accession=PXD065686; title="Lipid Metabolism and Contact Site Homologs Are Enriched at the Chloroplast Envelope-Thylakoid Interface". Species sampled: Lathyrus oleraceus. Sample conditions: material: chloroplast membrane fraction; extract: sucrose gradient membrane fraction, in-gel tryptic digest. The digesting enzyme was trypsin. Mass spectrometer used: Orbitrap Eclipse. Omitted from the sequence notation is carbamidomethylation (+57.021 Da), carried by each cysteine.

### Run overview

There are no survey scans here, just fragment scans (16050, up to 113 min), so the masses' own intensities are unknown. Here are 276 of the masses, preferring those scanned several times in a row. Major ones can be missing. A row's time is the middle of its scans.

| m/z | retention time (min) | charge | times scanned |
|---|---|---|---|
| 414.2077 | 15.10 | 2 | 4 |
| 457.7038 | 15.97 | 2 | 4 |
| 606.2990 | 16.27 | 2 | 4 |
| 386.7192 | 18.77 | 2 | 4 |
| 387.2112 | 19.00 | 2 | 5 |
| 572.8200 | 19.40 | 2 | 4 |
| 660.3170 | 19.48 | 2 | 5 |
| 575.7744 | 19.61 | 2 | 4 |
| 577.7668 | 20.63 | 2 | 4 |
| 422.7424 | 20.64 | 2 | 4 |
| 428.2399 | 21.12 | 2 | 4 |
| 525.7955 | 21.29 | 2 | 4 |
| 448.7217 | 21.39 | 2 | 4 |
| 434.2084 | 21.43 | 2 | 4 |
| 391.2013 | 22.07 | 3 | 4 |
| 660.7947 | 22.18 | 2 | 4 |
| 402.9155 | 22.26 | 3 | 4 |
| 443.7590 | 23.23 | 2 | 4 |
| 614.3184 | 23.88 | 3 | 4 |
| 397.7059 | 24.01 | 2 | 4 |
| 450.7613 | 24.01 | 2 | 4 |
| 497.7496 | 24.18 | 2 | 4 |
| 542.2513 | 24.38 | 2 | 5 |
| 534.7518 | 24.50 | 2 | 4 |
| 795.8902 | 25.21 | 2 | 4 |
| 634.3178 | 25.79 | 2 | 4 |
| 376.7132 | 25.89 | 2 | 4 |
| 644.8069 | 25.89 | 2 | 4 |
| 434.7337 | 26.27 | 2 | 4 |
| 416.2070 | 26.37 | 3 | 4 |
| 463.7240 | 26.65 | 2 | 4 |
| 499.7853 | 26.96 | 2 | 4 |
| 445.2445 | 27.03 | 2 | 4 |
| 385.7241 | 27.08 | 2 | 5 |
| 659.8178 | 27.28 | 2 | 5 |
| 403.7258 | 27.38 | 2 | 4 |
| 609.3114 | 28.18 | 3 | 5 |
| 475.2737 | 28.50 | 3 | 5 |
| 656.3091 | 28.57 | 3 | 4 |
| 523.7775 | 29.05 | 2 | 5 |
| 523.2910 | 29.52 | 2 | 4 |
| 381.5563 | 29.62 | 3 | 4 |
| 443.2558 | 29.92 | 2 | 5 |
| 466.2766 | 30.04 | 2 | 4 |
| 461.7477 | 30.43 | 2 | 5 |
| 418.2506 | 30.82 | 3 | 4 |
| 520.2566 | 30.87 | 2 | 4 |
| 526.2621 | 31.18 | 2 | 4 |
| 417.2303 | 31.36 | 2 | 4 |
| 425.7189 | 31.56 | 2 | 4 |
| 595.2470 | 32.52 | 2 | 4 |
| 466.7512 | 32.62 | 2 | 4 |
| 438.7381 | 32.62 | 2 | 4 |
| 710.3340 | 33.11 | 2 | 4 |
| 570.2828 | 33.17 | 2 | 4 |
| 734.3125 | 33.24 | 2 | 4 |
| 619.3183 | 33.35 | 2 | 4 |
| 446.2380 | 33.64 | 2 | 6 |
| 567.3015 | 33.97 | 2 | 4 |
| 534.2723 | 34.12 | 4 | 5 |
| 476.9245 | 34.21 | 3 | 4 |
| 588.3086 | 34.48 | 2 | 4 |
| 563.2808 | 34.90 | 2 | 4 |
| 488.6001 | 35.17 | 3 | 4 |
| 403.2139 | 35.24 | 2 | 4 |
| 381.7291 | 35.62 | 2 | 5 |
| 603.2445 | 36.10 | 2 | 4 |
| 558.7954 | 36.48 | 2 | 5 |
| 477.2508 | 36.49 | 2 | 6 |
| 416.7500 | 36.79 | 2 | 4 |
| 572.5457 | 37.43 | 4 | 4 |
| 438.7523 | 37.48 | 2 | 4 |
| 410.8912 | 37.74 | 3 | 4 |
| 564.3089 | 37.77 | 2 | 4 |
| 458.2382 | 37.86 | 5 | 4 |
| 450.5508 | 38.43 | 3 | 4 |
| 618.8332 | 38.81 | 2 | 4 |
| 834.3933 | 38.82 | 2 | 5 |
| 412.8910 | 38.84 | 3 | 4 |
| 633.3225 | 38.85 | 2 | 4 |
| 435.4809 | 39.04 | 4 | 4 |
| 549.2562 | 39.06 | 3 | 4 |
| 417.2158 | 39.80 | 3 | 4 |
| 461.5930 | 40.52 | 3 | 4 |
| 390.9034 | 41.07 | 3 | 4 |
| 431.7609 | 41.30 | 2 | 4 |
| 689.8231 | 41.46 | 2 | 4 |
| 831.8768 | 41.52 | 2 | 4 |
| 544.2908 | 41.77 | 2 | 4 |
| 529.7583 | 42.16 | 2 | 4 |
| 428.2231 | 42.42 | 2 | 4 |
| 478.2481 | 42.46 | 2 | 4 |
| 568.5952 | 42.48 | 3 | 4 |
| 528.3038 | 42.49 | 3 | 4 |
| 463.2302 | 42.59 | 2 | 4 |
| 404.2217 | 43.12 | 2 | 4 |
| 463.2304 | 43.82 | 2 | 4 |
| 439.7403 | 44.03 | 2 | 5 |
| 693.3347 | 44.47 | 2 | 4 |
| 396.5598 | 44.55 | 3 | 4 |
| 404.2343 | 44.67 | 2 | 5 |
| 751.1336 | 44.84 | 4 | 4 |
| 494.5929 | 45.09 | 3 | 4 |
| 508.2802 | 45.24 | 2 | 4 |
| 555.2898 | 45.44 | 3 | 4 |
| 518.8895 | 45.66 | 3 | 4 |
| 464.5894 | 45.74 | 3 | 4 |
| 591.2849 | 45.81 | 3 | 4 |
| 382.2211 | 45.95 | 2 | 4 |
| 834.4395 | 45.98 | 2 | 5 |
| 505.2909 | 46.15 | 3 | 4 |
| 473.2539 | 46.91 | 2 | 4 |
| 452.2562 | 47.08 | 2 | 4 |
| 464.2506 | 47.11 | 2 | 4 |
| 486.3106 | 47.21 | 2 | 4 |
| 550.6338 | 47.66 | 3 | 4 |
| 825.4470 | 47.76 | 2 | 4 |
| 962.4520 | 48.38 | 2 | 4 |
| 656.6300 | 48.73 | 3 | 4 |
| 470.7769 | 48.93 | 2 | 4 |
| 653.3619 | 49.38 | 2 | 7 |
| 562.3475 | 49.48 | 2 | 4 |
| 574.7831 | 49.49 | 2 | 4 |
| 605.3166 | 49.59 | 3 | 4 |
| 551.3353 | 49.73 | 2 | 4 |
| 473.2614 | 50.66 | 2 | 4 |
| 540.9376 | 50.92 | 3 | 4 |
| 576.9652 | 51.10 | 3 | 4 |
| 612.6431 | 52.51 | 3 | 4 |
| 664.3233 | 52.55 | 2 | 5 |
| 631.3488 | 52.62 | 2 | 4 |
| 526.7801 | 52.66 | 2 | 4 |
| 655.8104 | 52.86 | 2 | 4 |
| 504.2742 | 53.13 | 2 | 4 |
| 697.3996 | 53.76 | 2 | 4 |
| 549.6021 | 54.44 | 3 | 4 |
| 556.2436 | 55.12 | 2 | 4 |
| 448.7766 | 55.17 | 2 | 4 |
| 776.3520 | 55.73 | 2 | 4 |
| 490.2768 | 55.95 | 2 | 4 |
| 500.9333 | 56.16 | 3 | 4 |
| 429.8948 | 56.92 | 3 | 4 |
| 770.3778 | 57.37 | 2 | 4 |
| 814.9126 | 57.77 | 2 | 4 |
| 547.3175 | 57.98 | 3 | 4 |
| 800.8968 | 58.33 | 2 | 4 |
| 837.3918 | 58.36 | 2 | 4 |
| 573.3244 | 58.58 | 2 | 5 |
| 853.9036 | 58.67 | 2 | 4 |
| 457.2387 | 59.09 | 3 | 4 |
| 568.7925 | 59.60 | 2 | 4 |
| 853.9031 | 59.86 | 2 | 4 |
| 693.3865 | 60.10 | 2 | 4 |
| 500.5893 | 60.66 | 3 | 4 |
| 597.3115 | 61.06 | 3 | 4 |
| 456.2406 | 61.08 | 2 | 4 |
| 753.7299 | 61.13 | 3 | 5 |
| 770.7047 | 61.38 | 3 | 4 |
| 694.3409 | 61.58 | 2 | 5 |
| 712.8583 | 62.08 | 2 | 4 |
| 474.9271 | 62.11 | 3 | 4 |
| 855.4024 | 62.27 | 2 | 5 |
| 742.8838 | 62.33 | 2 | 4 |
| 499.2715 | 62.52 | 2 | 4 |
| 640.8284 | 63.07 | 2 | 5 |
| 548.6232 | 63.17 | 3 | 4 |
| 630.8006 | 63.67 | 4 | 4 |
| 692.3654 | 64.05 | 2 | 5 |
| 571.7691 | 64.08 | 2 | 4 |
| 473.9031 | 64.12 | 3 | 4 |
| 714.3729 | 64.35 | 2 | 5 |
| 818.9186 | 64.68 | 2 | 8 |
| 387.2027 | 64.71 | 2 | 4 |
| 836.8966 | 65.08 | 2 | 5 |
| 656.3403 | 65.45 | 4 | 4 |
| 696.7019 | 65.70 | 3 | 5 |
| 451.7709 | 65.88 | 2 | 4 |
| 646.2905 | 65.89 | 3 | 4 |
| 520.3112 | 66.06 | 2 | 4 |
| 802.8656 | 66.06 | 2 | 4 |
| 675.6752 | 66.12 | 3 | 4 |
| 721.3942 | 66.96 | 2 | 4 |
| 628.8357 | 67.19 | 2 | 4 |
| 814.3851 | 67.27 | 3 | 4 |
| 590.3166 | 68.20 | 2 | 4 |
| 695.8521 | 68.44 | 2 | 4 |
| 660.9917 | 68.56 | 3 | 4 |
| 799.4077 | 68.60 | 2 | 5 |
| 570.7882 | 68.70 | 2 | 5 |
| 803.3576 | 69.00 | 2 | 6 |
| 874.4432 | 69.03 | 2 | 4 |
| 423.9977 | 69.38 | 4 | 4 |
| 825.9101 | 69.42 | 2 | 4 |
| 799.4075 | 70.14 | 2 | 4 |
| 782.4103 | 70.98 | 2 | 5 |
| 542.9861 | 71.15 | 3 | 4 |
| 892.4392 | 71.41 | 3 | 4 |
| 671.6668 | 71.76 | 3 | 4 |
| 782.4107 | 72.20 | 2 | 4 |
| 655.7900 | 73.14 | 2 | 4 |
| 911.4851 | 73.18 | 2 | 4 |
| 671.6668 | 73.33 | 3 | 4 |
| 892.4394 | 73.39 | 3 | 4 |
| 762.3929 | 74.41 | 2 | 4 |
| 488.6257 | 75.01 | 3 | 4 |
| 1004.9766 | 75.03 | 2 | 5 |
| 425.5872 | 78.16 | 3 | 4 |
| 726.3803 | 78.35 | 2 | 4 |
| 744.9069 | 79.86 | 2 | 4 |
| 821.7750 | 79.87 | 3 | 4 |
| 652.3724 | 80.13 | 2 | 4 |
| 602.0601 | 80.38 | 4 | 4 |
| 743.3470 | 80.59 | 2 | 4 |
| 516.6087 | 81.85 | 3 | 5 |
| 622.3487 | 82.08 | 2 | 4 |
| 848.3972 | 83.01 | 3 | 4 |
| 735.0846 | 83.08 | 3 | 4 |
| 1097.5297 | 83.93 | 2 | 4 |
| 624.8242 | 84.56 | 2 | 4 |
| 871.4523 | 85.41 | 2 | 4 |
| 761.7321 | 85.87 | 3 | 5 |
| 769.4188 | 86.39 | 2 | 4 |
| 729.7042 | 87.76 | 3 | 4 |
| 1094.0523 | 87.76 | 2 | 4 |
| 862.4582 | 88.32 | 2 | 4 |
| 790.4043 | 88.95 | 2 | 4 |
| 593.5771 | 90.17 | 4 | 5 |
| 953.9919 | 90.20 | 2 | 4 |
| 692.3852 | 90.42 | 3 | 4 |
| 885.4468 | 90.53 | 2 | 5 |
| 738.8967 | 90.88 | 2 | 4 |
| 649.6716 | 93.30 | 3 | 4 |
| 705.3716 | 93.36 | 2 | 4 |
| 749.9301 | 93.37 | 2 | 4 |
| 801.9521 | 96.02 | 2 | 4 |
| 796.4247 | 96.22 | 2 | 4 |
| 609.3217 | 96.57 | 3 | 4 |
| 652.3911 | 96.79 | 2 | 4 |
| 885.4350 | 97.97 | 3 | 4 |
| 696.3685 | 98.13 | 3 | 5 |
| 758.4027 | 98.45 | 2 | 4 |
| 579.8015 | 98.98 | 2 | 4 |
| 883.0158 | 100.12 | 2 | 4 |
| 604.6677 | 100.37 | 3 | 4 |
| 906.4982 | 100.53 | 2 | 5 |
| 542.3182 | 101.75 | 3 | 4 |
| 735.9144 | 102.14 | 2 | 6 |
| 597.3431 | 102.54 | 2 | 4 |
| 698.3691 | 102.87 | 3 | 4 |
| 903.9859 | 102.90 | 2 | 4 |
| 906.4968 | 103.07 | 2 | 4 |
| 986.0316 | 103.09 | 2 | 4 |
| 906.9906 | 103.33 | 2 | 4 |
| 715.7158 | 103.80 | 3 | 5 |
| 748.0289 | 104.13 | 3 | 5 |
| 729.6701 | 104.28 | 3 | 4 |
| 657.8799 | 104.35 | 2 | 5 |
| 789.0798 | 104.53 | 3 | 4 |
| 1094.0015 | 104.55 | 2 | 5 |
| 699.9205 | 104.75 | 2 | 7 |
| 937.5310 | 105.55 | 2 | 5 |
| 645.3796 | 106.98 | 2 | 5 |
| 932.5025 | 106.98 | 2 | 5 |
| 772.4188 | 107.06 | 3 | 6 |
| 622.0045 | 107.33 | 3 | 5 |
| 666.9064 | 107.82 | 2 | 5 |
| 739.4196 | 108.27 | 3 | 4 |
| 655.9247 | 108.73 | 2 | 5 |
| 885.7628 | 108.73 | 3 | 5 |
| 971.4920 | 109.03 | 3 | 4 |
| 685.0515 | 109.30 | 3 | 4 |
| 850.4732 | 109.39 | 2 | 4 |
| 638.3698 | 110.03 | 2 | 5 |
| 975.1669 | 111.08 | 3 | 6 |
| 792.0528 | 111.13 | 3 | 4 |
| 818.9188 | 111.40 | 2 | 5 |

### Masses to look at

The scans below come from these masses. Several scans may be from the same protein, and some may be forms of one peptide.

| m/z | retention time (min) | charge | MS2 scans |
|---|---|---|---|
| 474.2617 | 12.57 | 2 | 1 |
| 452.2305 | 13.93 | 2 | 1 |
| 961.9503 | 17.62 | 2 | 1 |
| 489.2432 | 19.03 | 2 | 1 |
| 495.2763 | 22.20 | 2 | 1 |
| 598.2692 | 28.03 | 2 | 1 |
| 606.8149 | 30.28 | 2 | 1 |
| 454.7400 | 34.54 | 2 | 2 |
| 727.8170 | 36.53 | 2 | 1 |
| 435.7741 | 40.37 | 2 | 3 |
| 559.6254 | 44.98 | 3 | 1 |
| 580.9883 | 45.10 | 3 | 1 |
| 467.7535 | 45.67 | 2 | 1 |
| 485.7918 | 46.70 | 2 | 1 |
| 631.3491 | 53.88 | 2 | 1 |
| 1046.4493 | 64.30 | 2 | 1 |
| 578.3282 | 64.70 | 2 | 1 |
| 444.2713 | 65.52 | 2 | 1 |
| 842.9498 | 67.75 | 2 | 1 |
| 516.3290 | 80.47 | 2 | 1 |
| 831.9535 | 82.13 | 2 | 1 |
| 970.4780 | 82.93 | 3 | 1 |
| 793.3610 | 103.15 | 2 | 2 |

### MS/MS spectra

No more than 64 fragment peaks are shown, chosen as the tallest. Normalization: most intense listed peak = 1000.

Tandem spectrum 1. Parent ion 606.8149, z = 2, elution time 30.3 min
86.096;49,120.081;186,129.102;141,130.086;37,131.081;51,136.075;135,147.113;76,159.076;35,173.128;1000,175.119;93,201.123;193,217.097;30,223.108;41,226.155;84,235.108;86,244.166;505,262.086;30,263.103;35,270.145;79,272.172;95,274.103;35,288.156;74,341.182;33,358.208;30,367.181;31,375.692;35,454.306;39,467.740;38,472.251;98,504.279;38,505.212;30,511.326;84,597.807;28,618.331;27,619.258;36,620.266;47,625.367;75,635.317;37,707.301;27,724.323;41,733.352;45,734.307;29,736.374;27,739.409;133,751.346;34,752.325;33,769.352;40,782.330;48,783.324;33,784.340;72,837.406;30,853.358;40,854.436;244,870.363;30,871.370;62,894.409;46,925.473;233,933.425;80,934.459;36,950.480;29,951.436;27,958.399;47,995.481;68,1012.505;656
Proposed sequence: SLSADNNGPIPK
Est. probability: 0.99
From: Prokaryotic-type class I peptide chain release factors domain-containing protein (KIW84_042112, A0A9D5AS68)
Fragment ions: 86.096 Imm-L/I | 129.102 y(1)-18 | 130.086 y(1)-17 | 131.081 internal-SA-28 | 147.113 y(1) | 159.076 internal-SA | 173.128 a(2) | 201.123 b(2) | 226.155 y(2)-18 | 244.166 y(2) | 270.145 b(3)-18 | 274.103 internal-SAD | 288.156 b(3) | 341.182 b(4)-18 | 454.306 y(4) | 511.326 y(5) | 597.807 prec-18(2+) | 625.367 y(6) | 739.409 y(7) | 837.406 y(8)-17 | 854.436 y(8) | 925.473 y(9) | 995.481 y(10)-17 | 1012.505 y(10)

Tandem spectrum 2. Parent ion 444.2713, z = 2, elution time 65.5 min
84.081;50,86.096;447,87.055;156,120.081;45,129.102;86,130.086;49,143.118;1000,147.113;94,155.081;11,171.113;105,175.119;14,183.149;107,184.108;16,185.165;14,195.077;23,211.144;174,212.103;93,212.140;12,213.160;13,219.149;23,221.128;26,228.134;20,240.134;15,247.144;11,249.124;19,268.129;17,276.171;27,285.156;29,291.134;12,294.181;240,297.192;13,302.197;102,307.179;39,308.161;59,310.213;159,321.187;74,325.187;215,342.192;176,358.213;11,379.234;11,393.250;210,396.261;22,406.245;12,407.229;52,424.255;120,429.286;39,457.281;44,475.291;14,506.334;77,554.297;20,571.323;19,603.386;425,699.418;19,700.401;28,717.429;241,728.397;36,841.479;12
Proposed sequence: GLNPLVFK
Est. probability: 0.99
From: Cis-prenyltransferase (KIW84_033875, A0A9D4XXT6)
Fragment ions: 84.081 Imm-K-17 | 86.096 Imm-L/I | 87.055 Imm-N | 120.081 Imm-F | 129.102 y(1)-18 | 130.086 y(1)-17 | 143.118 a(2) | 147.113 y(1) | 171.113 b(2) | 183.149 internal-PL-28 | 184.108 internal-NP-28 | 185.165 internal-LV-28 | 211.144 internal-PL | 212.103 internal-NP | 213.160 internal-LV | 219.149 internal-VF-28 | 228.134 internal-LN | 247.144 internal-VF | 268.129 b(3)-17 | 276.171 y(2)-18 | 285.156 b(3) | 294.181 y(2) | 302.197 y(5)(2+) | 310.213 internal-PLV | 325.187 internal-LNP | 393.250 y(3) | 424.255 internal-NPLV | 457.281 internal-PLVF | 506.334 y(4) | 603.386 y(5) | 700.401 y(6)-17 | 717.429 y(6)

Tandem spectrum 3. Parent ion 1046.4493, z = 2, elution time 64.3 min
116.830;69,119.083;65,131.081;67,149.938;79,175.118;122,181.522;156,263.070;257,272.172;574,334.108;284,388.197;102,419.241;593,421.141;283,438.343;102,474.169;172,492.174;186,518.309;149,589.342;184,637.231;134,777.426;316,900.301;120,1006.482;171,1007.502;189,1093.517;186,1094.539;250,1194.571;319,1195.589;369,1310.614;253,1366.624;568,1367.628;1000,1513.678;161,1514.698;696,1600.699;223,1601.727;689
Proposed sequence: SAM[Oxidation]DASFGDTSNDSTAVFPR
Est. probability: 0.99
From: Protein CHAPERONE-LIKE PROTEIN OF POR1, chloroplastic (KIW84_042961, A0A9D4XCA9)
Fragment ions: 131.081 a(2) | 175.118 y(1) | 263.070 internal-M[Oxidation]D | 272.172 y(2) | 334.108 internal-AM[Oxidation]D | 419.241 y(3) | 421.141 b(4) | 474.169 b(5)-18 | 492.174 b(5) | 518.309 y(4) | 589.342 y(5) | 777.426 y(7) | 1006.482 y(9) | 1093.517 y(10) | 1194.571 y(11) | 1366.624 y(13) | 1513.678 y(14) | 1600.699 y(15)

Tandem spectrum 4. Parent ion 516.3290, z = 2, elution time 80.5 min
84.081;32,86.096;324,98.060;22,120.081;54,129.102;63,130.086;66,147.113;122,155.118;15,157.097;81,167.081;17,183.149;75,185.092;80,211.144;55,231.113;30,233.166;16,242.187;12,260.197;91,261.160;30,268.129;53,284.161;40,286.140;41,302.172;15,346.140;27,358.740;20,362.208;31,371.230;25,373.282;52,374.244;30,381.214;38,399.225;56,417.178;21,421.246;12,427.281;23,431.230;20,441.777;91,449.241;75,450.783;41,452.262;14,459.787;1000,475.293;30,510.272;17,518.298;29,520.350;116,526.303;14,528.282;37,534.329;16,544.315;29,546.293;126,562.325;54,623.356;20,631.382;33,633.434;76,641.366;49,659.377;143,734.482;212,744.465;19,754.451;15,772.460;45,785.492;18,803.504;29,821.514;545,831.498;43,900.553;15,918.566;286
Proposed sequence: IPSTIFIIK
Est. probability: 0.99
From: Protein CHAPERONE-LIKE PROTEIN OF POR1, chloroplastic (KIW84_042961, A0A9D4XCA9)
Fragment ions: 84.081 Imm-K-17 | 86.096 Imm-L/I | 120.081 Imm-F | 129.102 y(1)-18 | 130.086 y(1)-17 | 147.113 y(1) | 157.097 internal-PS-28 | 167.081 internal-PS-18 | 183.149 a(2) | 185.092 internal-PS | 211.144 b(2) | 233.166 internal-IF-28 | 242.187 y(2)-18 | 260.197 y(2) | 261.160 internal-IF | 268.129 internal-PST-18 | 284.161 internal-STI-18 | 286.140 internal-PST | 302.172 internal-STI | 358.740 y(6)-18(2+) | 362.208 internal-TIF | 371.230 a(4) | 373.282 y(3) | 374.244 internal-IFI | 381.214 b(4)-18 | 399.225 b(4) | 449.241 internal-STIF | 450.783 y(8)-18(2+) | 459.787 y(8)(2+) | 475.293 internal-TIFI | 520.350 y(4) | 546.293 internal-PSTIF | 631.382 a(6) | 633.434 y(5) | 641.366 b(6)-18 | 659.377 b(6) | 734.482 y(6) | 744.465 a(7) | 754.451 b(7)-18 | 772.460 b(7) | 803.504 y(7)-18 | 821.514 y(7) | 900.553 y(8)-18 | 918.566 y(8)

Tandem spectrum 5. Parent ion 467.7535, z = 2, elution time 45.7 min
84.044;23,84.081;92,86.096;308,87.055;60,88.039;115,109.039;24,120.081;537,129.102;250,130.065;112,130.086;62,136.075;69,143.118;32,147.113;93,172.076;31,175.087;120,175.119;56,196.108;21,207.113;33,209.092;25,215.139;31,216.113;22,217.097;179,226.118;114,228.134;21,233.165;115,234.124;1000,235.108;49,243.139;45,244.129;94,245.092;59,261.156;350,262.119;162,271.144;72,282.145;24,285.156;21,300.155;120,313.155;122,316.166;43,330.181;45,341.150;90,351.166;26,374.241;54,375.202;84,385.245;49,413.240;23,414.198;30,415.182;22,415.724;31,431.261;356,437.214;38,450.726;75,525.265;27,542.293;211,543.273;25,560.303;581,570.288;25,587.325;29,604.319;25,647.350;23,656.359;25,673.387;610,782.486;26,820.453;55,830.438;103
Proposed sequence: NFIEGLNK
Est. probability: 0.99
From: superoxide dismutase (KIW84_053281, A0A9D4WUN8)
Fragment ions: 84.044 Imm-E-18 | 84.081 Imm-K-17 | 86.096 Imm-L/I | 87.055 a(1) | 120.081 Imm-F | 129.102 y(1)-18 | 130.086 y(1)-17 | 147.113 y(1) | 228.134 internal-LN | 234.124 a(2) | 244.129 y(2)-17 | 245.092 b(2)-17 | 261.156 y(2) | 262.119 b(2) | 282.145 internal-IEG-18 | 285.156 internal-GLN | 300.155 internal-IEG | 374.241 y(3) | 375.202 b(3) | 413.240 internal-IEGL | 414.198 internal-EGLN | 431.261 y(4) | 542.293 y(5)-18 | 543.273 y(5)-17 | 560.303 y(5) | 656.359 y(6)-17 | 673.387 y(6) | 820.453 y(7)

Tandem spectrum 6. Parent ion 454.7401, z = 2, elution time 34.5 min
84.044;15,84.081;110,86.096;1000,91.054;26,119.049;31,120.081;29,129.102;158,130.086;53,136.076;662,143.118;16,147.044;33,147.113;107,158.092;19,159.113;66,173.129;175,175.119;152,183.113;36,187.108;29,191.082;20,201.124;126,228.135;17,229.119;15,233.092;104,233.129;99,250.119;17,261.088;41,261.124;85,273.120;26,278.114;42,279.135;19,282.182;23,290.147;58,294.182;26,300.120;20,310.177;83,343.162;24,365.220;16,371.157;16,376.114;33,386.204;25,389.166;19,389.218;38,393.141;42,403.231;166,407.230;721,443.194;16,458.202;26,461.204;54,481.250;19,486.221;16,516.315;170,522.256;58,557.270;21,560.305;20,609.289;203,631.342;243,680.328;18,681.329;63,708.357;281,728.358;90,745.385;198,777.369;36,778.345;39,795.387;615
Proposed sequence: ISVSDPYK
Est. probability: 0.99
From: Protein CHAPERONE-LIKE PROTEIN OF POR1, chloroplastic (KIW84_042961, A0A9D4XCA9)
Fragment ions: 84.081 Imm-K-17 | 86.096 Imm-L/I | 129.102 y(1)-18 | 130.086 y(1)-17 | 136.076 Imm-Y | 147.113 y(1) | 159.113 internal-SV-28 | 173.129 a(2) | 183.113 b(2)-18 | 187.108 internal-SV | 201.124 b(2) | 233.129 internal-PY-28 | 261.124 internal-PY | 282.182 b(3)-18 | 300.120 internal-SDP | 310.177 y(2) | 389.166 internal-SVSD | 389.218 y(3)-18 | 407.230 y(3) | 522.256 y(4) | 609.289 y(5) | 708.357 y(6) | 795.387 y(7)

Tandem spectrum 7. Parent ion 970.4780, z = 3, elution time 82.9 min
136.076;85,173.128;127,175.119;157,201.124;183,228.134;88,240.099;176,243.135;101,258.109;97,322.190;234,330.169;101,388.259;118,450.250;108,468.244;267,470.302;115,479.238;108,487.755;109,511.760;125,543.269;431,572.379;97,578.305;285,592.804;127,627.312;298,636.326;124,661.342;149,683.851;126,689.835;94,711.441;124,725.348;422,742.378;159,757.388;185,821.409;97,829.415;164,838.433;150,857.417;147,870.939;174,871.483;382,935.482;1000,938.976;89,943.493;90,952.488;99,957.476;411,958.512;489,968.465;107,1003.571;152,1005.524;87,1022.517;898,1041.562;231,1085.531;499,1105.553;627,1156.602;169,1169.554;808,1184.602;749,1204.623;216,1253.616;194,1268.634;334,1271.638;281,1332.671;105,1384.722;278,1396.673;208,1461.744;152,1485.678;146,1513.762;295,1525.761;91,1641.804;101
Proposed sequence: LDLRDESQQVSLEQVM[Oxidation]SPIM[Oxidation]QQFR
Est. probability: 0.99
From: Mitochondrial Rho GTPase (KIW84_064048, A0A9D5A853)
Fragment ions: 175.119 y(1) | 201.124 a(2) | 228.134 internal-QV | 240.099 internal-EQ-18 | 243.135 internal-LE | 258.109 internal-EQ | 322.190 y(2) | 330.169 internal-SLE | 450.250 y(3) | 468.244 y(7)(2+) | 479.238 b(8)(2+) | 511.760 y(8)(2+) | 543.269 b(9)(2+) | 578.305 y(4) | 592.804 b(10)(2+) | 627.312 b(11)-18(2+) | 636.326 b(11)(2+) | 683.851 b(12)-18(2+) | 689.835 y(11)-18(2+) | 725.348 y(5) | 742.378 b(6) | 757.388 b(13)(2+) | 821.409 b(14)(2+) | 829.415 b(7) | 838.433 y(6) | 870.939 b(15)(2+) | 871.483 y(7)-64 | 935.482 y(7) | 957.476 b(8) | 958.512 y(8)-64 | 968.465 y(16)-17(2+) | 1022.517 y(8) | 1085.531 b(9) | 1105.553 y(9)-64 | 1156.602 a(10) | 1169.554 y(9) | 1184.602 b(10) | 1204.623 y(10)-64 | 1253.616 b(11)-18 | 1268.634 y(10) | 1271.638 b(11) | 1332.671 y(22)-17(2+) | 1384.722 b(12) | 1396.673 y(11) | 1513.762 b(13) | 1641.804 b(14)

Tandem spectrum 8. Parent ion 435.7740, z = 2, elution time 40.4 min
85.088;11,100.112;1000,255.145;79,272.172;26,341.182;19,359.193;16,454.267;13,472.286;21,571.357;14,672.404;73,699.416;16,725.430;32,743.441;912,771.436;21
Proposed sequence: VISVSIPR
Est. probability: 0.90
From: Uncharacterized protein (KIW84_015811, A0A9D5BRT9)
Fragment ions: 255.145 y(2)-17 | 272.172 y(2) | 472.286 y(4) | 571.357 y(5)

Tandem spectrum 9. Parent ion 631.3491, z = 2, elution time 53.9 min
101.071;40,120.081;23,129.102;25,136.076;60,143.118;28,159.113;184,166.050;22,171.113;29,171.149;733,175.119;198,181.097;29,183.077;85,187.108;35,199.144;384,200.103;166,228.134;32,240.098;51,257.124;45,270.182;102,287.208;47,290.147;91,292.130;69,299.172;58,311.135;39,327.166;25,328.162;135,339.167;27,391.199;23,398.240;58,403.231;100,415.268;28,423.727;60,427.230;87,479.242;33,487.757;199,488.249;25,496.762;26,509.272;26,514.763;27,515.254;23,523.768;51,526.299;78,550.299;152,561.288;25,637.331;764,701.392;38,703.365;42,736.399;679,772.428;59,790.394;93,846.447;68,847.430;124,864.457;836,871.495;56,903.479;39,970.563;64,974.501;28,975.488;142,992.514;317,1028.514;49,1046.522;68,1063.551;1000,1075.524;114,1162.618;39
Proposed sequence: VVAQQVSFIDR
Est. probability: 0.99
From: Uncharacterized protein (KIW84_061605, A0A9D4W4R7)
Fragment ions: 101.071 Imm-Q | 120.081 Imm-F | 143.118 internal-VA-28 | 171.113 internal-VA | 171.149 a(2) | 175.119 y(1) | 199.144 b(2) | 200.103 internal-AQ | 228.134 internal-QV | 257.124 internal-QQ | 270.182 b(3) | 290.147 y(2) | 299.172 internal-VAQ | 328.162 internal-AQQ | 398.240 b(4) | 403.231 y(3) | 423.727 y(7)-18(2+) | 427.230 internal-VAQQ | 487.757 y(8)-18(2+) | 488.249 y(8)-17(2+) | 496.762 y(8)(2+) | 509.272 b(5)-17 | 523.768 y(9)-17(2+) | 526.299 b(5) | 550.299 y(4) | 637.331 y(5) | 736.399 y(6) | 846.447 y(7)-18 | 847.430 y(7)-17 | 864.457 y(7) | 974.501 y(8)-18 | 975.488 y(8)-17 | 992.514 y(8) | 1046.522 y(9)-17 | 1063.551 y(9) | 1162.618 y(10)
Likely interfering peptide: SVGDLSAADLEGK (2+, m/z 631.32): 187.108 b(2) | 561.288 y(5) | 703.365 y(7) | 790.394 y(8) | 903.479 y(9) | 1075.524 y(11)

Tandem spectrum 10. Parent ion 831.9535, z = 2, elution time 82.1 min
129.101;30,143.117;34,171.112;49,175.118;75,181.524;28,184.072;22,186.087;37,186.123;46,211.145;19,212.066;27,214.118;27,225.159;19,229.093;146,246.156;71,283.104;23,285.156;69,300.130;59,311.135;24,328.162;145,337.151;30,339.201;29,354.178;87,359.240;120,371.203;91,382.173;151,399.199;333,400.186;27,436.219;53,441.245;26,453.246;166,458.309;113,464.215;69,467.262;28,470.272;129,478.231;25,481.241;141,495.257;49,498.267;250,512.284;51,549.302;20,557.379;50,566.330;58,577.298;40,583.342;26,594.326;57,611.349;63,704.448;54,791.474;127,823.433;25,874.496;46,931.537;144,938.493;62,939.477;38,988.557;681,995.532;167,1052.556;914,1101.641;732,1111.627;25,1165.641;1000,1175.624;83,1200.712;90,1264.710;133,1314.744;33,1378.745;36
Proposed sequence: VANNVLGGM[Oxidation]SFVVLAR
Est. probability: 0.99
From: Cis-prenyltransferase (KIW84_033875, A0A9D4XXT6)
Fragment ions: 143.117 a(2) | 171.112 b(2) | 175.118 y(1) | 186.087 internal-AN | 186.123 internal-NV-28 | 214.118 internal-NV | 229.093 internal-NN | 246.156 y(2) | 285.156 b(3) | 300.130 internal-ANN | 328.162 internal-NNV | 359.240 y(3) | 371.203 a(4) | 382.173 b(4)-17 | 399.199 b(4) | 441.245 internal-NNVL | 458.309 y(4) | 470.272 a(5) | 481.241 b(5)-17 | 498.267 b(5) | 557.379 y(5) | 594.326 b(6)-17 | 611.349 b(6) | 704.448 y(6) | 791.474 y(7) | 823.433 prec-17(2+) | 931.537 y(9)-64 | 988.557 y(10)-64 | 995.532 y(9) | 1052.556 y(10) | 1101.641 y(11)-64 | 1165.641 y(11) | 1200.712 y(12)-64 | 1264.710 y(12) | 1314.744 y(13)-64 | 1378.745 y(13)

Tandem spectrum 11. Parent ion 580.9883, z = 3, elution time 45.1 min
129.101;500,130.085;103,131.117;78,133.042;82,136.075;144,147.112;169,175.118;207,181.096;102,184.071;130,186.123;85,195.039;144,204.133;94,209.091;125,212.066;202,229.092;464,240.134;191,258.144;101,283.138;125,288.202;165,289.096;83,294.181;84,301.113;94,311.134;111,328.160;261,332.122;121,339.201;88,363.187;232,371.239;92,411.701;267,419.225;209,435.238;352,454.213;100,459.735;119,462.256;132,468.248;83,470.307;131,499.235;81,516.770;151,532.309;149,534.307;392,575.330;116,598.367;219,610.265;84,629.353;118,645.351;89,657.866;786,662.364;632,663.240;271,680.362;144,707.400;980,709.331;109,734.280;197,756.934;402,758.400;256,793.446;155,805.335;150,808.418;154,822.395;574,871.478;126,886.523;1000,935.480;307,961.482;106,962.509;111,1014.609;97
Proposed sequence: NNVVGNEKPTILVSEK
Est. probability: 0.99
From: D-3-phosphoglycerate dehydrogenase (KIW84_076834, A0A9D4VZB7)
Fragment ions: 129.101 y(1)-18 | 130.085 y(1)-17 | 147.112 y(1) | 212.066 b(2)-17 | 229.092 b(2) | 258.144 y(2)-18 | 301.113 internal-GNE | 311.134 b(3)-17 | 328.160 b(3) | 363.187 y(3) | 462.256 y(4) | 629.353 y(11)(2+) | 657.866 y(12)(2+) | 707.400 y(13)(2+) | 709.331 b(7)-18 | 756.934 y(14)(2+) | 886.523 y(8) | 1014.609 y(9)

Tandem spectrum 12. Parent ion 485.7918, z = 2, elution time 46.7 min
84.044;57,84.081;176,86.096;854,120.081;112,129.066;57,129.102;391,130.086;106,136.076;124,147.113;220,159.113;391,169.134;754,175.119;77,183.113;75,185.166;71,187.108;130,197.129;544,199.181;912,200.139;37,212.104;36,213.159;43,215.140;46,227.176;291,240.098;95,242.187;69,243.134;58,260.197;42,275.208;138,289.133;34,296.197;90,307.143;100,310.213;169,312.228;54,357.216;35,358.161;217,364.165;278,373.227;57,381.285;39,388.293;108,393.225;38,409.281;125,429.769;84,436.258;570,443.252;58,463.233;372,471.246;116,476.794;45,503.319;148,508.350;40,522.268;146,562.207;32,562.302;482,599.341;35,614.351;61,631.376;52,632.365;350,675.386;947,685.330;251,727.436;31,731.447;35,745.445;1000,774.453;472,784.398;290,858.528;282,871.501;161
Proposed sequence: VPVIVVGCK
Est. probability: 0.99
From: Mitochondrial Rho GTPase (KIW84_064048, A0A9D5A853)
Fragment ions: 84.081 Imm-K-17 | 86.096 Imm-L/I | 129.102 y(1)-18 | 130.086 y(1)-17 | 147.113 y(1) | 169.134 a(2) | 185.166 internal-VI-28 | 197.129 b(2) | 213.159 internal-VI | 289.133 y(2)-18 | 296.197 b(3) | 307.143 y(2) | 310.213 internal-PVI | 312.228 internal-VIV | 364.165 y(3) | 381.285 a(4) | 409.281 b(4) | 436.258 y(8)(2+) | 463.233 y(4) | 508.350 b(5) | 562.302 y(5) | 675.386 y(6) | 774.453 y(7) | 871.501 y(8)
Likely interfering peptide: LLLEDLKK (2+, m/z 486.31): 227.176 b(2) | 275.208 y(2) | 388.293 y(3) | 503.319 y(4) | 632.365 y(5) | 745.445 y(6) | 858.528 y(7)

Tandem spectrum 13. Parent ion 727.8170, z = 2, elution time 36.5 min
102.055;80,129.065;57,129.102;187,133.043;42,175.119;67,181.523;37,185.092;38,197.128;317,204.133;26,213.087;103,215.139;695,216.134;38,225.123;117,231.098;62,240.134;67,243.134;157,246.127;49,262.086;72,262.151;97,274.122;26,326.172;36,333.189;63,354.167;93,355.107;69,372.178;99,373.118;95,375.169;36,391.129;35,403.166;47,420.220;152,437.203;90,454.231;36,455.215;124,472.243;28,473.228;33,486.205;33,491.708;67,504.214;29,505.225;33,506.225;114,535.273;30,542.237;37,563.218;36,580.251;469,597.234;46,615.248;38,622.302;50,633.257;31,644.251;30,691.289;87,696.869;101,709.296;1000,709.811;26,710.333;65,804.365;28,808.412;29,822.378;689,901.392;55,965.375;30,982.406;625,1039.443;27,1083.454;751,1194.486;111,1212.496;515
Proposed sequence: EIETCIECSASR
Est. probability: 0.99
From: Mitochondrial Rho GTPase (KIW84_064048, A0A9D5A853)
Fragment ions: 102.055 a(1) | 133.043 Imm-C(cam) | 175.119 y(1) | 213.087 internal-ET-18 | 215.139 a(2) | 225.123 b(2)-18 | 231.098 internal-ET | 243.134 b(2) | 246.127 internal-CI-28 | 262.086 internal-TC | 262.151 y(2) | 274.122 internal-CI | 333.189 y(3) | 354.167 b(3)-18 | 372.178 b(3) | 373.118 internal-ETC-18 | 375.169 internal-TCI | 391.129 internal-ETC | 403.166 internal-CIE | 420.220 y(4) | 455.215 b(4)-18 | 473.228 b(4) | 491.708 y(8)(2+) | 504.214 internal-IETC | 542.237 y(9)(2+) | 563.218 y(5)-17 | 580.251 y(5) | 615.248 b(5)-18 | 633.257 b(5) | 691.289 y(6)-18 | 709.296 y(6) | 804.365 y(7)-18 | 822.378 y(7) | 965.375 y(8)-17 | 982.406 y(8) | 1083.454 y(9) | 1194.486 y(10)-18 | 1212.496 y(10)

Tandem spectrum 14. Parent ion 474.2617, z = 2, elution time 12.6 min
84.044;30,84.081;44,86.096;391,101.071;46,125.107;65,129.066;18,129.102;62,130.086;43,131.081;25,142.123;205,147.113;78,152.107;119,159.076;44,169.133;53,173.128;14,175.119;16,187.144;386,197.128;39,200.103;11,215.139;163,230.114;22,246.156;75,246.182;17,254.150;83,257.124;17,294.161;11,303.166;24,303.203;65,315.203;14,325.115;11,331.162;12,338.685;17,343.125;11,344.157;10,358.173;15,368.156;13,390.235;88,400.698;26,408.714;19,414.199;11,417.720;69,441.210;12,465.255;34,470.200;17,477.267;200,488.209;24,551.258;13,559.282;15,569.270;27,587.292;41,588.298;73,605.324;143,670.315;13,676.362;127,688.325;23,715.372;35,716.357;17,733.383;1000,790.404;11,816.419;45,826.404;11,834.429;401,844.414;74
Proposed sequence: LTGAQSSGVK
Est. probability: 0.99
From: Cis-prenyltransferase (KIW84_033875, A0A9D4XXT6)
Fragment ions: 84.044 Imm-Q-17 | 84.081 Imm-K-17 | 86.096 Imm-L/I | 101.071 Imm-Q | 129.066 internal-GA | 129.102 y(1)-18 | 130.086 y(1)-17 | 131.081 internal-TG-28 | 147.113 y(1) | 159.076 internal-TG | 187.144 a(2) | 197.128 b(2)-18 | 200.103 internal-AQ | 215.139 b(2) | 230.114 internal-TGA | 246.182 y(2) | 254.150 b(3)-18 | 257.124 internal-GAQ | 294.161 y(6)-18(2+) | 303.166 y(6)(2+) | 303.203 y(3) | 331.162 internal-SSGV | 338.685 y(7)(2+) | 344.157 internal-GAQS | 358.173 internal-TGAQ | 390.235 y(4) | 408.714 y(9)-18(2+) | 417.720 y(9)(2+) | 465.255 prec-18(2+) | 477.267 y(5) | 588.298 y(6)-17 | 605.324 y(6) | 676.362 y(7) | 715.372 y(8)-18 | 716.357 y(8)-17 | 733.383 y(8) | 816.419 y(9)-18 | 834.429 y(9)

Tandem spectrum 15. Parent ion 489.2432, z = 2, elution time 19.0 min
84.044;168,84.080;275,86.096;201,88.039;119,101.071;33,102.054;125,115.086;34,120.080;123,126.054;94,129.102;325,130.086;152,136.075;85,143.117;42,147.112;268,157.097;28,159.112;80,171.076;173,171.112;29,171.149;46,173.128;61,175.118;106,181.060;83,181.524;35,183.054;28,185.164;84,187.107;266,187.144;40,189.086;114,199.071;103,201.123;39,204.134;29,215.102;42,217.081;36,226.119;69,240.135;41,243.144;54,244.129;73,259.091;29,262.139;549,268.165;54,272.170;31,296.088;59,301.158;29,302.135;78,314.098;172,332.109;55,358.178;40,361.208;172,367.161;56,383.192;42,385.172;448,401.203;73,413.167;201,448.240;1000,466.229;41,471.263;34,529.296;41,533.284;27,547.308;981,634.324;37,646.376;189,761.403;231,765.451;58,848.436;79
Proposed sequence: ESDVVSVDK
Est. probability: 0.99
From: Large ribosomal subunit protein cL37 (PSRP5, P11891)
Fragment ions: 84.044 Imm-E-18 | 84.080 Imm-K-17 | 88.039 Imm-D | 102.054 a(1) | 129.102 y(1)-18 | 130.086 y(1)-17 | 147.112 y(1) | 159.112 internal-VS-28 | 187.107 internal-VS | 189.086 a(2) | 199.071 b(2)-18 | 215.102 internal-DV | 217.081 b(2) | 244.129 y(2)-18 | 262.139 y(2) | 302.135 internal-SDV | 314.098 b(3)-18 | 332.109 b(3) | 361.208 y(3) | 401.203 internal-SDVV | 413.167 b(4)-18 | 448.240 y(4) | 529.296 y(5)-18 | 547.308 y(5) | 646.376 y(6) | 761.403 y(7) | 848.436 y(8)

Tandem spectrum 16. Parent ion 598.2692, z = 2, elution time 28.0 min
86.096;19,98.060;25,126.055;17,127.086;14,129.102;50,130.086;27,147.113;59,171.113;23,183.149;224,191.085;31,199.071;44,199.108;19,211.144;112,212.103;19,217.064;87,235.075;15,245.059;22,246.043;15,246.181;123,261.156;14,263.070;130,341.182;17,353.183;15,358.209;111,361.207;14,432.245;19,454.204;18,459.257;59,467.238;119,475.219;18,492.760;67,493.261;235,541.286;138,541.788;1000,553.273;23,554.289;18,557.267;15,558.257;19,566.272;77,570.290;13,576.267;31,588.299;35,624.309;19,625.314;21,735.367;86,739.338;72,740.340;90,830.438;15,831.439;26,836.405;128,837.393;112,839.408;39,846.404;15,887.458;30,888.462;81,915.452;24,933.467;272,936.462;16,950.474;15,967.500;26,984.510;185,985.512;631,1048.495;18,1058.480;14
Proposed sequence: M[Oxidation]DPTFETPNK
Est. probability: 0.99
From: Cis-prenyltransferase (KIW84_033875, A0A9D4XXT6)
Fragment ions: 129.102 y(1)-18 | 130.086 y(1)-17 | 147.113 y(1) | 199.071 b(2)-64 | 235.075 a(2) | 245.059 b(2)-18 | 261.156 y(2) | 263.070 b(2) | 341.182 y(3)-17 | 358.209 y(3) | 459.257 y(4) | 467.238 y(8)(2+) | 475.219 internal-PTFE | 566.272 prec-64(2+) | 570.290 y(5)-18 | 576.267 internal-PTFET | 588.299 y(5) | 735.367 y(6) | 915.452 y(8)-18 | 933.467 y(8) | 1048.495 y(9)
Likely interfering peptide: LPPGGGGQVADVK (2+, m/z 597.83): 211.144 b(2) | 246.181 y(2) | 361.207 y(3) | 432.245 y(4) | 830.438 y(9) | 887.458 y(10) | 984.510 y(11)

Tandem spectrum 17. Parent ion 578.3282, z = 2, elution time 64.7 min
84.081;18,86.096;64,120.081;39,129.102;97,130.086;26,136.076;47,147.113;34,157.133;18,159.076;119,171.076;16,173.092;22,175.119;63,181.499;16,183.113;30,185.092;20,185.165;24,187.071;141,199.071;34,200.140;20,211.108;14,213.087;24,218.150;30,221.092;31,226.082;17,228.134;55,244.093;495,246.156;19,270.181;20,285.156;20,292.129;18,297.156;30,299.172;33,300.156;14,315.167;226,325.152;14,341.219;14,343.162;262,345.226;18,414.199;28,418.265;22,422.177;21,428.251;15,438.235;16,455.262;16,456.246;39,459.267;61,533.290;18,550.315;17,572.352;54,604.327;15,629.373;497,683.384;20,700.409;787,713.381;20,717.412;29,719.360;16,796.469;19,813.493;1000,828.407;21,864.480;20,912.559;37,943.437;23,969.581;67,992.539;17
Proposed sequence: DAGVIAGLNVAR
Est. probability: 0.99
From: Luminal-binding protein 4 (KIW84_070677, A0A9D4ZUW7)
Fragment ions: 86.096 Imm-L/I | 159.076 a(2) | 175.119 y(1) | 187.071 b(2) | 200.140 internal-LN-28 | 226.082 b(3)-18 | 228.134 internal-LN | 244.093 b(3) | 246.156 y(2) | 270.181 internal-GVI | 285.156 internal-GLN | 315.167 a(4) | 325.152 b(4)-18 | 341.219 internal-AGVI | 343.162 b(4) | 345.226 y(3) | 428.251 a(5) | 438.235 b(5)-18 | 456.246 b(5) | 459.267 y(4) | 572.352 y(5) | 629.373 y(6) | 683.384 y(7)-17 | 700.409 y(7) | 796.469 y(8)-17 | 813.493 y(8) | 912.559 y(9) | 969.581 y(10)

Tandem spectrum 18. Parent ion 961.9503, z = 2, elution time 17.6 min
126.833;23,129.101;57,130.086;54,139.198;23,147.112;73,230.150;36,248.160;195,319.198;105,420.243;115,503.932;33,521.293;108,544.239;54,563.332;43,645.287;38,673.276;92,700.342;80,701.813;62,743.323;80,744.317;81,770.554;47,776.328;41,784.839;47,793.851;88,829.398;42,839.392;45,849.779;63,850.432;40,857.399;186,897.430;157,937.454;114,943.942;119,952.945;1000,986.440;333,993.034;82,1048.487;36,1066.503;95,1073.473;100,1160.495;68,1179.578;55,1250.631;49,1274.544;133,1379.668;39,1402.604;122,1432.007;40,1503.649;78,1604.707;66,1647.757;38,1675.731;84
Proposed sequence: EREEEALESSNQTTATK
Est. probability: 0.99
From: Cis-prenyltransferase (KIW84_033875, A0A9D4XXT6)
Fragment ions: 129.101 y(1)-18 | 130.086 y(1)-17 | 147.112 y(1) | 230.150 y(2)-18 | 248.160 y(2) | 319.198 y(3) | 420.243 y(4) | 521.293 y(5) | 544.239 b(4) | 645.287 a(5) | 673.276 b(5) | 701.813 b(12)(2+) | 743.323 b(13)-18(2+) | 744.317 b(6) | 793.851 b(14)-18(2+) | 839.392 b(7)-18 | 850.432 y(8) | 857.399 b(7) | 897.430 y(16)(2+) | 937.454 y(9) | 952.945 prec-18(2+) | 986.440 b(8) | 1048.487 y(10)-18 | 1066.503 y(10) | 1073.473 b(9) | 1160.495 b(10) | 1179.578 y(11) | 1250.631 y(12) | 1274.544 b(11) | 1379.668 y(13) | 1402.604 b(12) | 1503.649 b(13) | 1604.707 b(14) | 1675.731 b(15)

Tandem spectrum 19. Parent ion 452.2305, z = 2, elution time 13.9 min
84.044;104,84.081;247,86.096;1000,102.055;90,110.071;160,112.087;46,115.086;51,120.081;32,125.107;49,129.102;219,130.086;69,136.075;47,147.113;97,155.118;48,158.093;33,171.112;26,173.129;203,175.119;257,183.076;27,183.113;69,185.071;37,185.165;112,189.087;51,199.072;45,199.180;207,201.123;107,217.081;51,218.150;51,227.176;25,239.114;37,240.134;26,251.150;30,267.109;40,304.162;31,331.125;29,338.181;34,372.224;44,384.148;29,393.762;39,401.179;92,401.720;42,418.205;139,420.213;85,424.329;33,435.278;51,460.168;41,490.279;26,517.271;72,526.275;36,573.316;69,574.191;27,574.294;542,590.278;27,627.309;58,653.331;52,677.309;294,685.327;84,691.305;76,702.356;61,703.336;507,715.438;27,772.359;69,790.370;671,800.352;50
Proposed sequence: LSEGVNER
Est. probability: 0.99
From: Mitochondrial Rho GTPase (KIW84_064048, A0A9D5A853)
Fragment ions: 84.044 Imm-E-18 | 86.096 Imm-L/I | 102.055 Imm-E | 112.087 Imm-R-17 | 158.093 y(1)-17 | 173.129 a(2) | 175.119 y(1) | 183.113 b(2)-18 | 189.087 internal-SE-28 | 199.072 internal-SE-18 | 201.123 b(2) | 217.081 internal-SE | 304.162 y(2) | 401.179 y(3)-17 | 418.205 y(3) | 517.271 y(4) | 574.294 y(5) | 685.327 y(6)-18 | 703.336 y(6) | 772.359 y(7)-18 | 790.370 y(7)

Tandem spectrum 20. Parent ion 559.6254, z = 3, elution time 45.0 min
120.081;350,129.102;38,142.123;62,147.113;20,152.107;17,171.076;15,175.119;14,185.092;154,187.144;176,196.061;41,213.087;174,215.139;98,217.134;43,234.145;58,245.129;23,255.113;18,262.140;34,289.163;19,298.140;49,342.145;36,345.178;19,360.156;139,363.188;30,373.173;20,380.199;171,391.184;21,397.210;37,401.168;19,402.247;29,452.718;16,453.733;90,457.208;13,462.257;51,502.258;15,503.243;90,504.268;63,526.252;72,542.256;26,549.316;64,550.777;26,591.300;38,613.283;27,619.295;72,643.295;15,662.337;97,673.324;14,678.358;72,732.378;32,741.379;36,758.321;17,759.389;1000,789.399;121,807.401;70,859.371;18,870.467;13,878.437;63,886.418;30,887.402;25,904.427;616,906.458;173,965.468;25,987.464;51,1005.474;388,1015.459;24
Proposed sequence: IGKPTNTSAEEFLNR
Est. probability: 0.99
From: DUF8204 domain-containing protein (KIW84_076181, A0A9D5A318)
Fragment ions: 120.081 Imm-F | 175.119 y(1) | 289.163 y(2) | 402.247 y(3) | 549.316 y(4) | 678.358 y(5) | 807.401 y(6) | 870.467 b(9) | 878.437 y(7) | 965.468 y(8)
Likely interfering peptide: DPFPAEVESK (2+, m/z 559.77): 147.113 y(1) | 213.087 b(2) | 234.145 y(2) | 360.156 b(3) | 363.188 y(3) | 457.208 b(4) | 462.257 y(4) | 591.300 y(5) | 662.337 y(6) | 759.389 y(7) | 906.458 y(8)

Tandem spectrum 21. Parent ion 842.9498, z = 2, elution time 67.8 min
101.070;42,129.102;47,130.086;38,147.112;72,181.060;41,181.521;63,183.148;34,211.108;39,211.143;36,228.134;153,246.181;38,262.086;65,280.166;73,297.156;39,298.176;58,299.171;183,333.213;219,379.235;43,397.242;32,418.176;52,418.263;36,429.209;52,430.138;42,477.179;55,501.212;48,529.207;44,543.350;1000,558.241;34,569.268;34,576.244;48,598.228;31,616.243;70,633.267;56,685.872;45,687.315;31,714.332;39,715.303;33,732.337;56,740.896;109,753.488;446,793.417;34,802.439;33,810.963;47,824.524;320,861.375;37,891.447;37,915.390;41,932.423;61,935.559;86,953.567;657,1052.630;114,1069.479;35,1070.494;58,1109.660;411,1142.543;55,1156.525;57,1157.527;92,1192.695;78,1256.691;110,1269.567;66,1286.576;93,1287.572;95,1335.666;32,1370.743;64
Proposed sequence: VSQNM[Oxidation]GVEAPIPISVK
Est. probability: 0.98
From: Mitochondrial Rho GTPase (KIW84_064048, A0A9D5A853)
Fragment ions: 101.070 Imm-Q | 129.102 y(1)-18 | 130.086 y(1)-17 | 147.112 y(1) | 183.148 internal-PI-28 | 211.143 internal-PI | 246.181 y(2) | 262.086 internal-NM[Oxidation] | 280.166 internal-PIS-18 | 297.156 b(3)-18 | 298.176 internal-PIS | 333.213 y(3) | 379.235 internal-APIP | 397.242 internal-PISV | 418.176 internal-NM[Oxidation]GV | 429.209 b(4) | 477.179 internal-SQNM[Oxidation] | 543.350 y(5) | 558.241 b(5)-18 | 569.268 b(6)-64 | 576.244 b(5) | 616.243 b(6)-17 | 633.267 b(6) | 685.872 y(13)(2+) | 714.332 b(7)-18 | 715.303 b(7)-17 | 732.337 b(7) | 740.896 y(14)-18(2+) | 753.488 y(7) | 793.417 y(15)(2+) | 824.524 y(8) | 861.375 b(8) | 915.390 b(9)-17 | 932.423 b(9) | 935.559 y(9)-18 | 953.567 y(9) | 1052.630 y(10) | 1109.660 y(11) | 1142.543 b(11) | 1192.695 y(12)-64 | 1256.691 y(12) | 1335.666 b(13)-17 | 1370.743 y(13)

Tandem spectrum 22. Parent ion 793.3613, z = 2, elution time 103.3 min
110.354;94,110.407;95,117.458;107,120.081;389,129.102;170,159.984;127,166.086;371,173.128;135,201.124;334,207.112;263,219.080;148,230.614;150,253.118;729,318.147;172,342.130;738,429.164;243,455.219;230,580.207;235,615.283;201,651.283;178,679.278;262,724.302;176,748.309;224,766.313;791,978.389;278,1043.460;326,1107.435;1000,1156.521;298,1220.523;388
Proposed sequence: M[Oxidation]AVDM[Oxidation]VSPDEILSF
Est. probability: 0.99
From: Uncharacterized protein (KIW84_061605, A0A9D4W4R7)
Fragment ions: 120.081 Imm-F | 166.086 y(1) | 173.128 internal-LS-28 | 201.124 internal-LS | 219.080 b(2) | 253.118 y(2) | 318.147 b(3) | 342.130 internal-PDE | 429.164 internal-SPDE | 580.207 b(5) | 615.283 b(6)-64 | 651.283 a(6) | 679.278 b(6) | 748.309 b(7)-18 | 766.313 b(7) | 978.389 b(9) | 1107.435 b(10) | 1156.521 b(11)-64 | 1220.523 b(11)

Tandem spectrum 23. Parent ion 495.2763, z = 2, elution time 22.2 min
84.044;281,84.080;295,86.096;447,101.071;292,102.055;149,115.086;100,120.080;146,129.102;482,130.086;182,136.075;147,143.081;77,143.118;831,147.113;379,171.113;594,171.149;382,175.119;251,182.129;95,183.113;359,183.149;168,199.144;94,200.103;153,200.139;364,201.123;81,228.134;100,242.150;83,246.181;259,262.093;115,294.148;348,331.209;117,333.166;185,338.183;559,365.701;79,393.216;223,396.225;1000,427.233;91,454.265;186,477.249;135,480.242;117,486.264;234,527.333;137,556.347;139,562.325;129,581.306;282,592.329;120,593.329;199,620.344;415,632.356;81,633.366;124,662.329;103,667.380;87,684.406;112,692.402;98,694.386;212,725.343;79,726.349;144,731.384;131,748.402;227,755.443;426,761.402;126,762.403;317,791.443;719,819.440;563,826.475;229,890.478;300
Proposed sequence: VAAQNLVM[Oxidation]K
Est. probability: 0.99
From: Acyl-CoA N-acyltransferase (KIW84_040013, A0A9D4X5X7)
Fragment ions: 84.044 Imm-Q-17 | 84.080 Imm-K-17 | 86.096 Imm-L/I | 101.071 Imm-Q | 129.102 y(1)-18 | 130.086 y(1)-17 | 143.118 a(2) | 147.113 y(1) | 171.113 b(2) | 242.150 b(3) | 294.148 y(2) | 393.216 y(3) | 427.233 internal-AQNL | 556.347 y(5)-64 | 620.344 y(5) | 684.406 y(6)-64 | 748.402 y(6) | 755.443 y(7)-64 | 819.440 y(7) | 826.475 y(8)-64 | 890.478 y(8)

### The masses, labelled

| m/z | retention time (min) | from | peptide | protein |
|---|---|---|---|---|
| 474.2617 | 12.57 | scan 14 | LTGAQSSGVK | Cis-prenyltransferase (A0A9D4XXT6) |
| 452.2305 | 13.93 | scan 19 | LSEGVNER | Mitochondrial Rho GTPase (A0A9D5A853) |
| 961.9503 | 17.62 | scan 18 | EREEEALESSNQTTATK | Cis-prenyltransferase (A0A9D4XXT6) |
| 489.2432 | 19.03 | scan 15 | ESDVVSVDK | PSRP5 |
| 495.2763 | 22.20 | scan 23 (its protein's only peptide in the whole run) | VAAQNLVM[Oxidation]K | Acyl-CoA N-acyltransferase (A0A9D4X5X7) (rests on one peptide) |
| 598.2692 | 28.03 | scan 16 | M[Oxidation]DPTFETPNK | Cis-prenyltransferase (A0A9D4XXT6) |
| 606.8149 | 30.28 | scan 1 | SLSADNNGPIPK | Prokaryotic-type class I peptide chain release factors domain-containing protein (A0A9D5AS68) |
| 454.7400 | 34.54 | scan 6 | ISVSDPYK | Protein CHAPERONE-LIKE PROTEIN OF POR1, chloroplastic (A0A9D4XCA9) |
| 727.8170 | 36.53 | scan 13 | EIETCIECSASR | Mitochondrial Rho GTPase (A0A9D5A853) |
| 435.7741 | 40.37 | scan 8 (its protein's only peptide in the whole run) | VISVSIPR | Uncharacterized protein (A0A9D5BRT9) (rests on one peptide) |
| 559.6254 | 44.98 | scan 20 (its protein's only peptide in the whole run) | IGKPTNTSAEEFLNR | DUF8204 domain-containing protein (A0A9D5A318) (rests on one peptide) |
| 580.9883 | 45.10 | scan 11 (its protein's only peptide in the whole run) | NNVVGNEKPTILVSEK | D-3-phosphoglycerate dehydrogenase (A0A9D4VZB7) (rests on one peptide) |
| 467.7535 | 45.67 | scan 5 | NFIEGLNK | superoxide dismutase (A0A9D4WUN8) |
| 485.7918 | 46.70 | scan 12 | VPVIVVGCK | Mitochondrial Rho GTPase (A0A9D5A853) |
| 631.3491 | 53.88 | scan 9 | VVAQQVSFIDR | Uncharacterized protein (A0A9D4W4R7) |
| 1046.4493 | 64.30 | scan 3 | SAM[Oxidation]DASFGDTSNDSTAVFPR | Protein CHAPERONE-LIKE PROTEIN OF POR1, chloroplastic (A0A9D4XCA9) |
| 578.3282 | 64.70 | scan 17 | DAGVIAGLNVAR | Luminal-binding protein 4 (A0A9D4ZUW7) |
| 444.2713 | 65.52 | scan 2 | GLNPLVFK | Cis-prenyltransferase (A0A9D4XXT6) |
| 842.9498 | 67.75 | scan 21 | VSQNM[Oxidation]GVEAPIPISVK | Mitochondrial Rho GTPase (A0A9D5A853) |
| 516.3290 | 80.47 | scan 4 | IPSTIFIIK | Protein CHAPERONE-LIKE PROTEIN OF POR1, chloroplastic (A0A9D4XCA9) |
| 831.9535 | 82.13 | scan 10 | VANNVLGGM[Oxidation]SFVVLAR | Cis-prenyltransferase (A0A9D4XXT6) |
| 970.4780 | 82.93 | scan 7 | LDLRDESQQVSLEQVM[Oxidation]SPIM[Oxidation]QQFR | Mitochondrial Rho GTPase (A0A9D5A853) |
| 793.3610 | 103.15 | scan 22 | M[Oxidation]AVDM[Oxidation]VSPDEILSF | Uncharacterized protein (A0A9D4W4R7) |

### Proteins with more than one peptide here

- Scans 2, 10, 14, 16 and 18: 5 peptides of Cis-prenyltransferase (KIW84_033875, A0A9D4XXT6). These scans cover residues 178-187, 223-230, 238-263 and 279-295 of its 295 residues.
- Scans 3, 4 and 6: 3 peptides of Protein CHAPERONE-LIKE PROTEIN OF POR1, chloroplastic (KIW84_042961, A0A9D4XCA9). These scans cover residues 68-95 and 173-181 of its 282 residues.
- Scans 7, 12, 13, 19 and 21: 5 peptides of Mitochondrial Rho GTPase (KIW84_064048, A0A9D5A853). These scans cover residues 120-164, 250-257 and 561-576 of its 646 residues.
- Scans 9 and 22: 2 peptides of Uncharacterized protein (KIW84_061605, A0A9D4W4R7). These scans cover residues 162-172 and 275-288 of its 288 residues.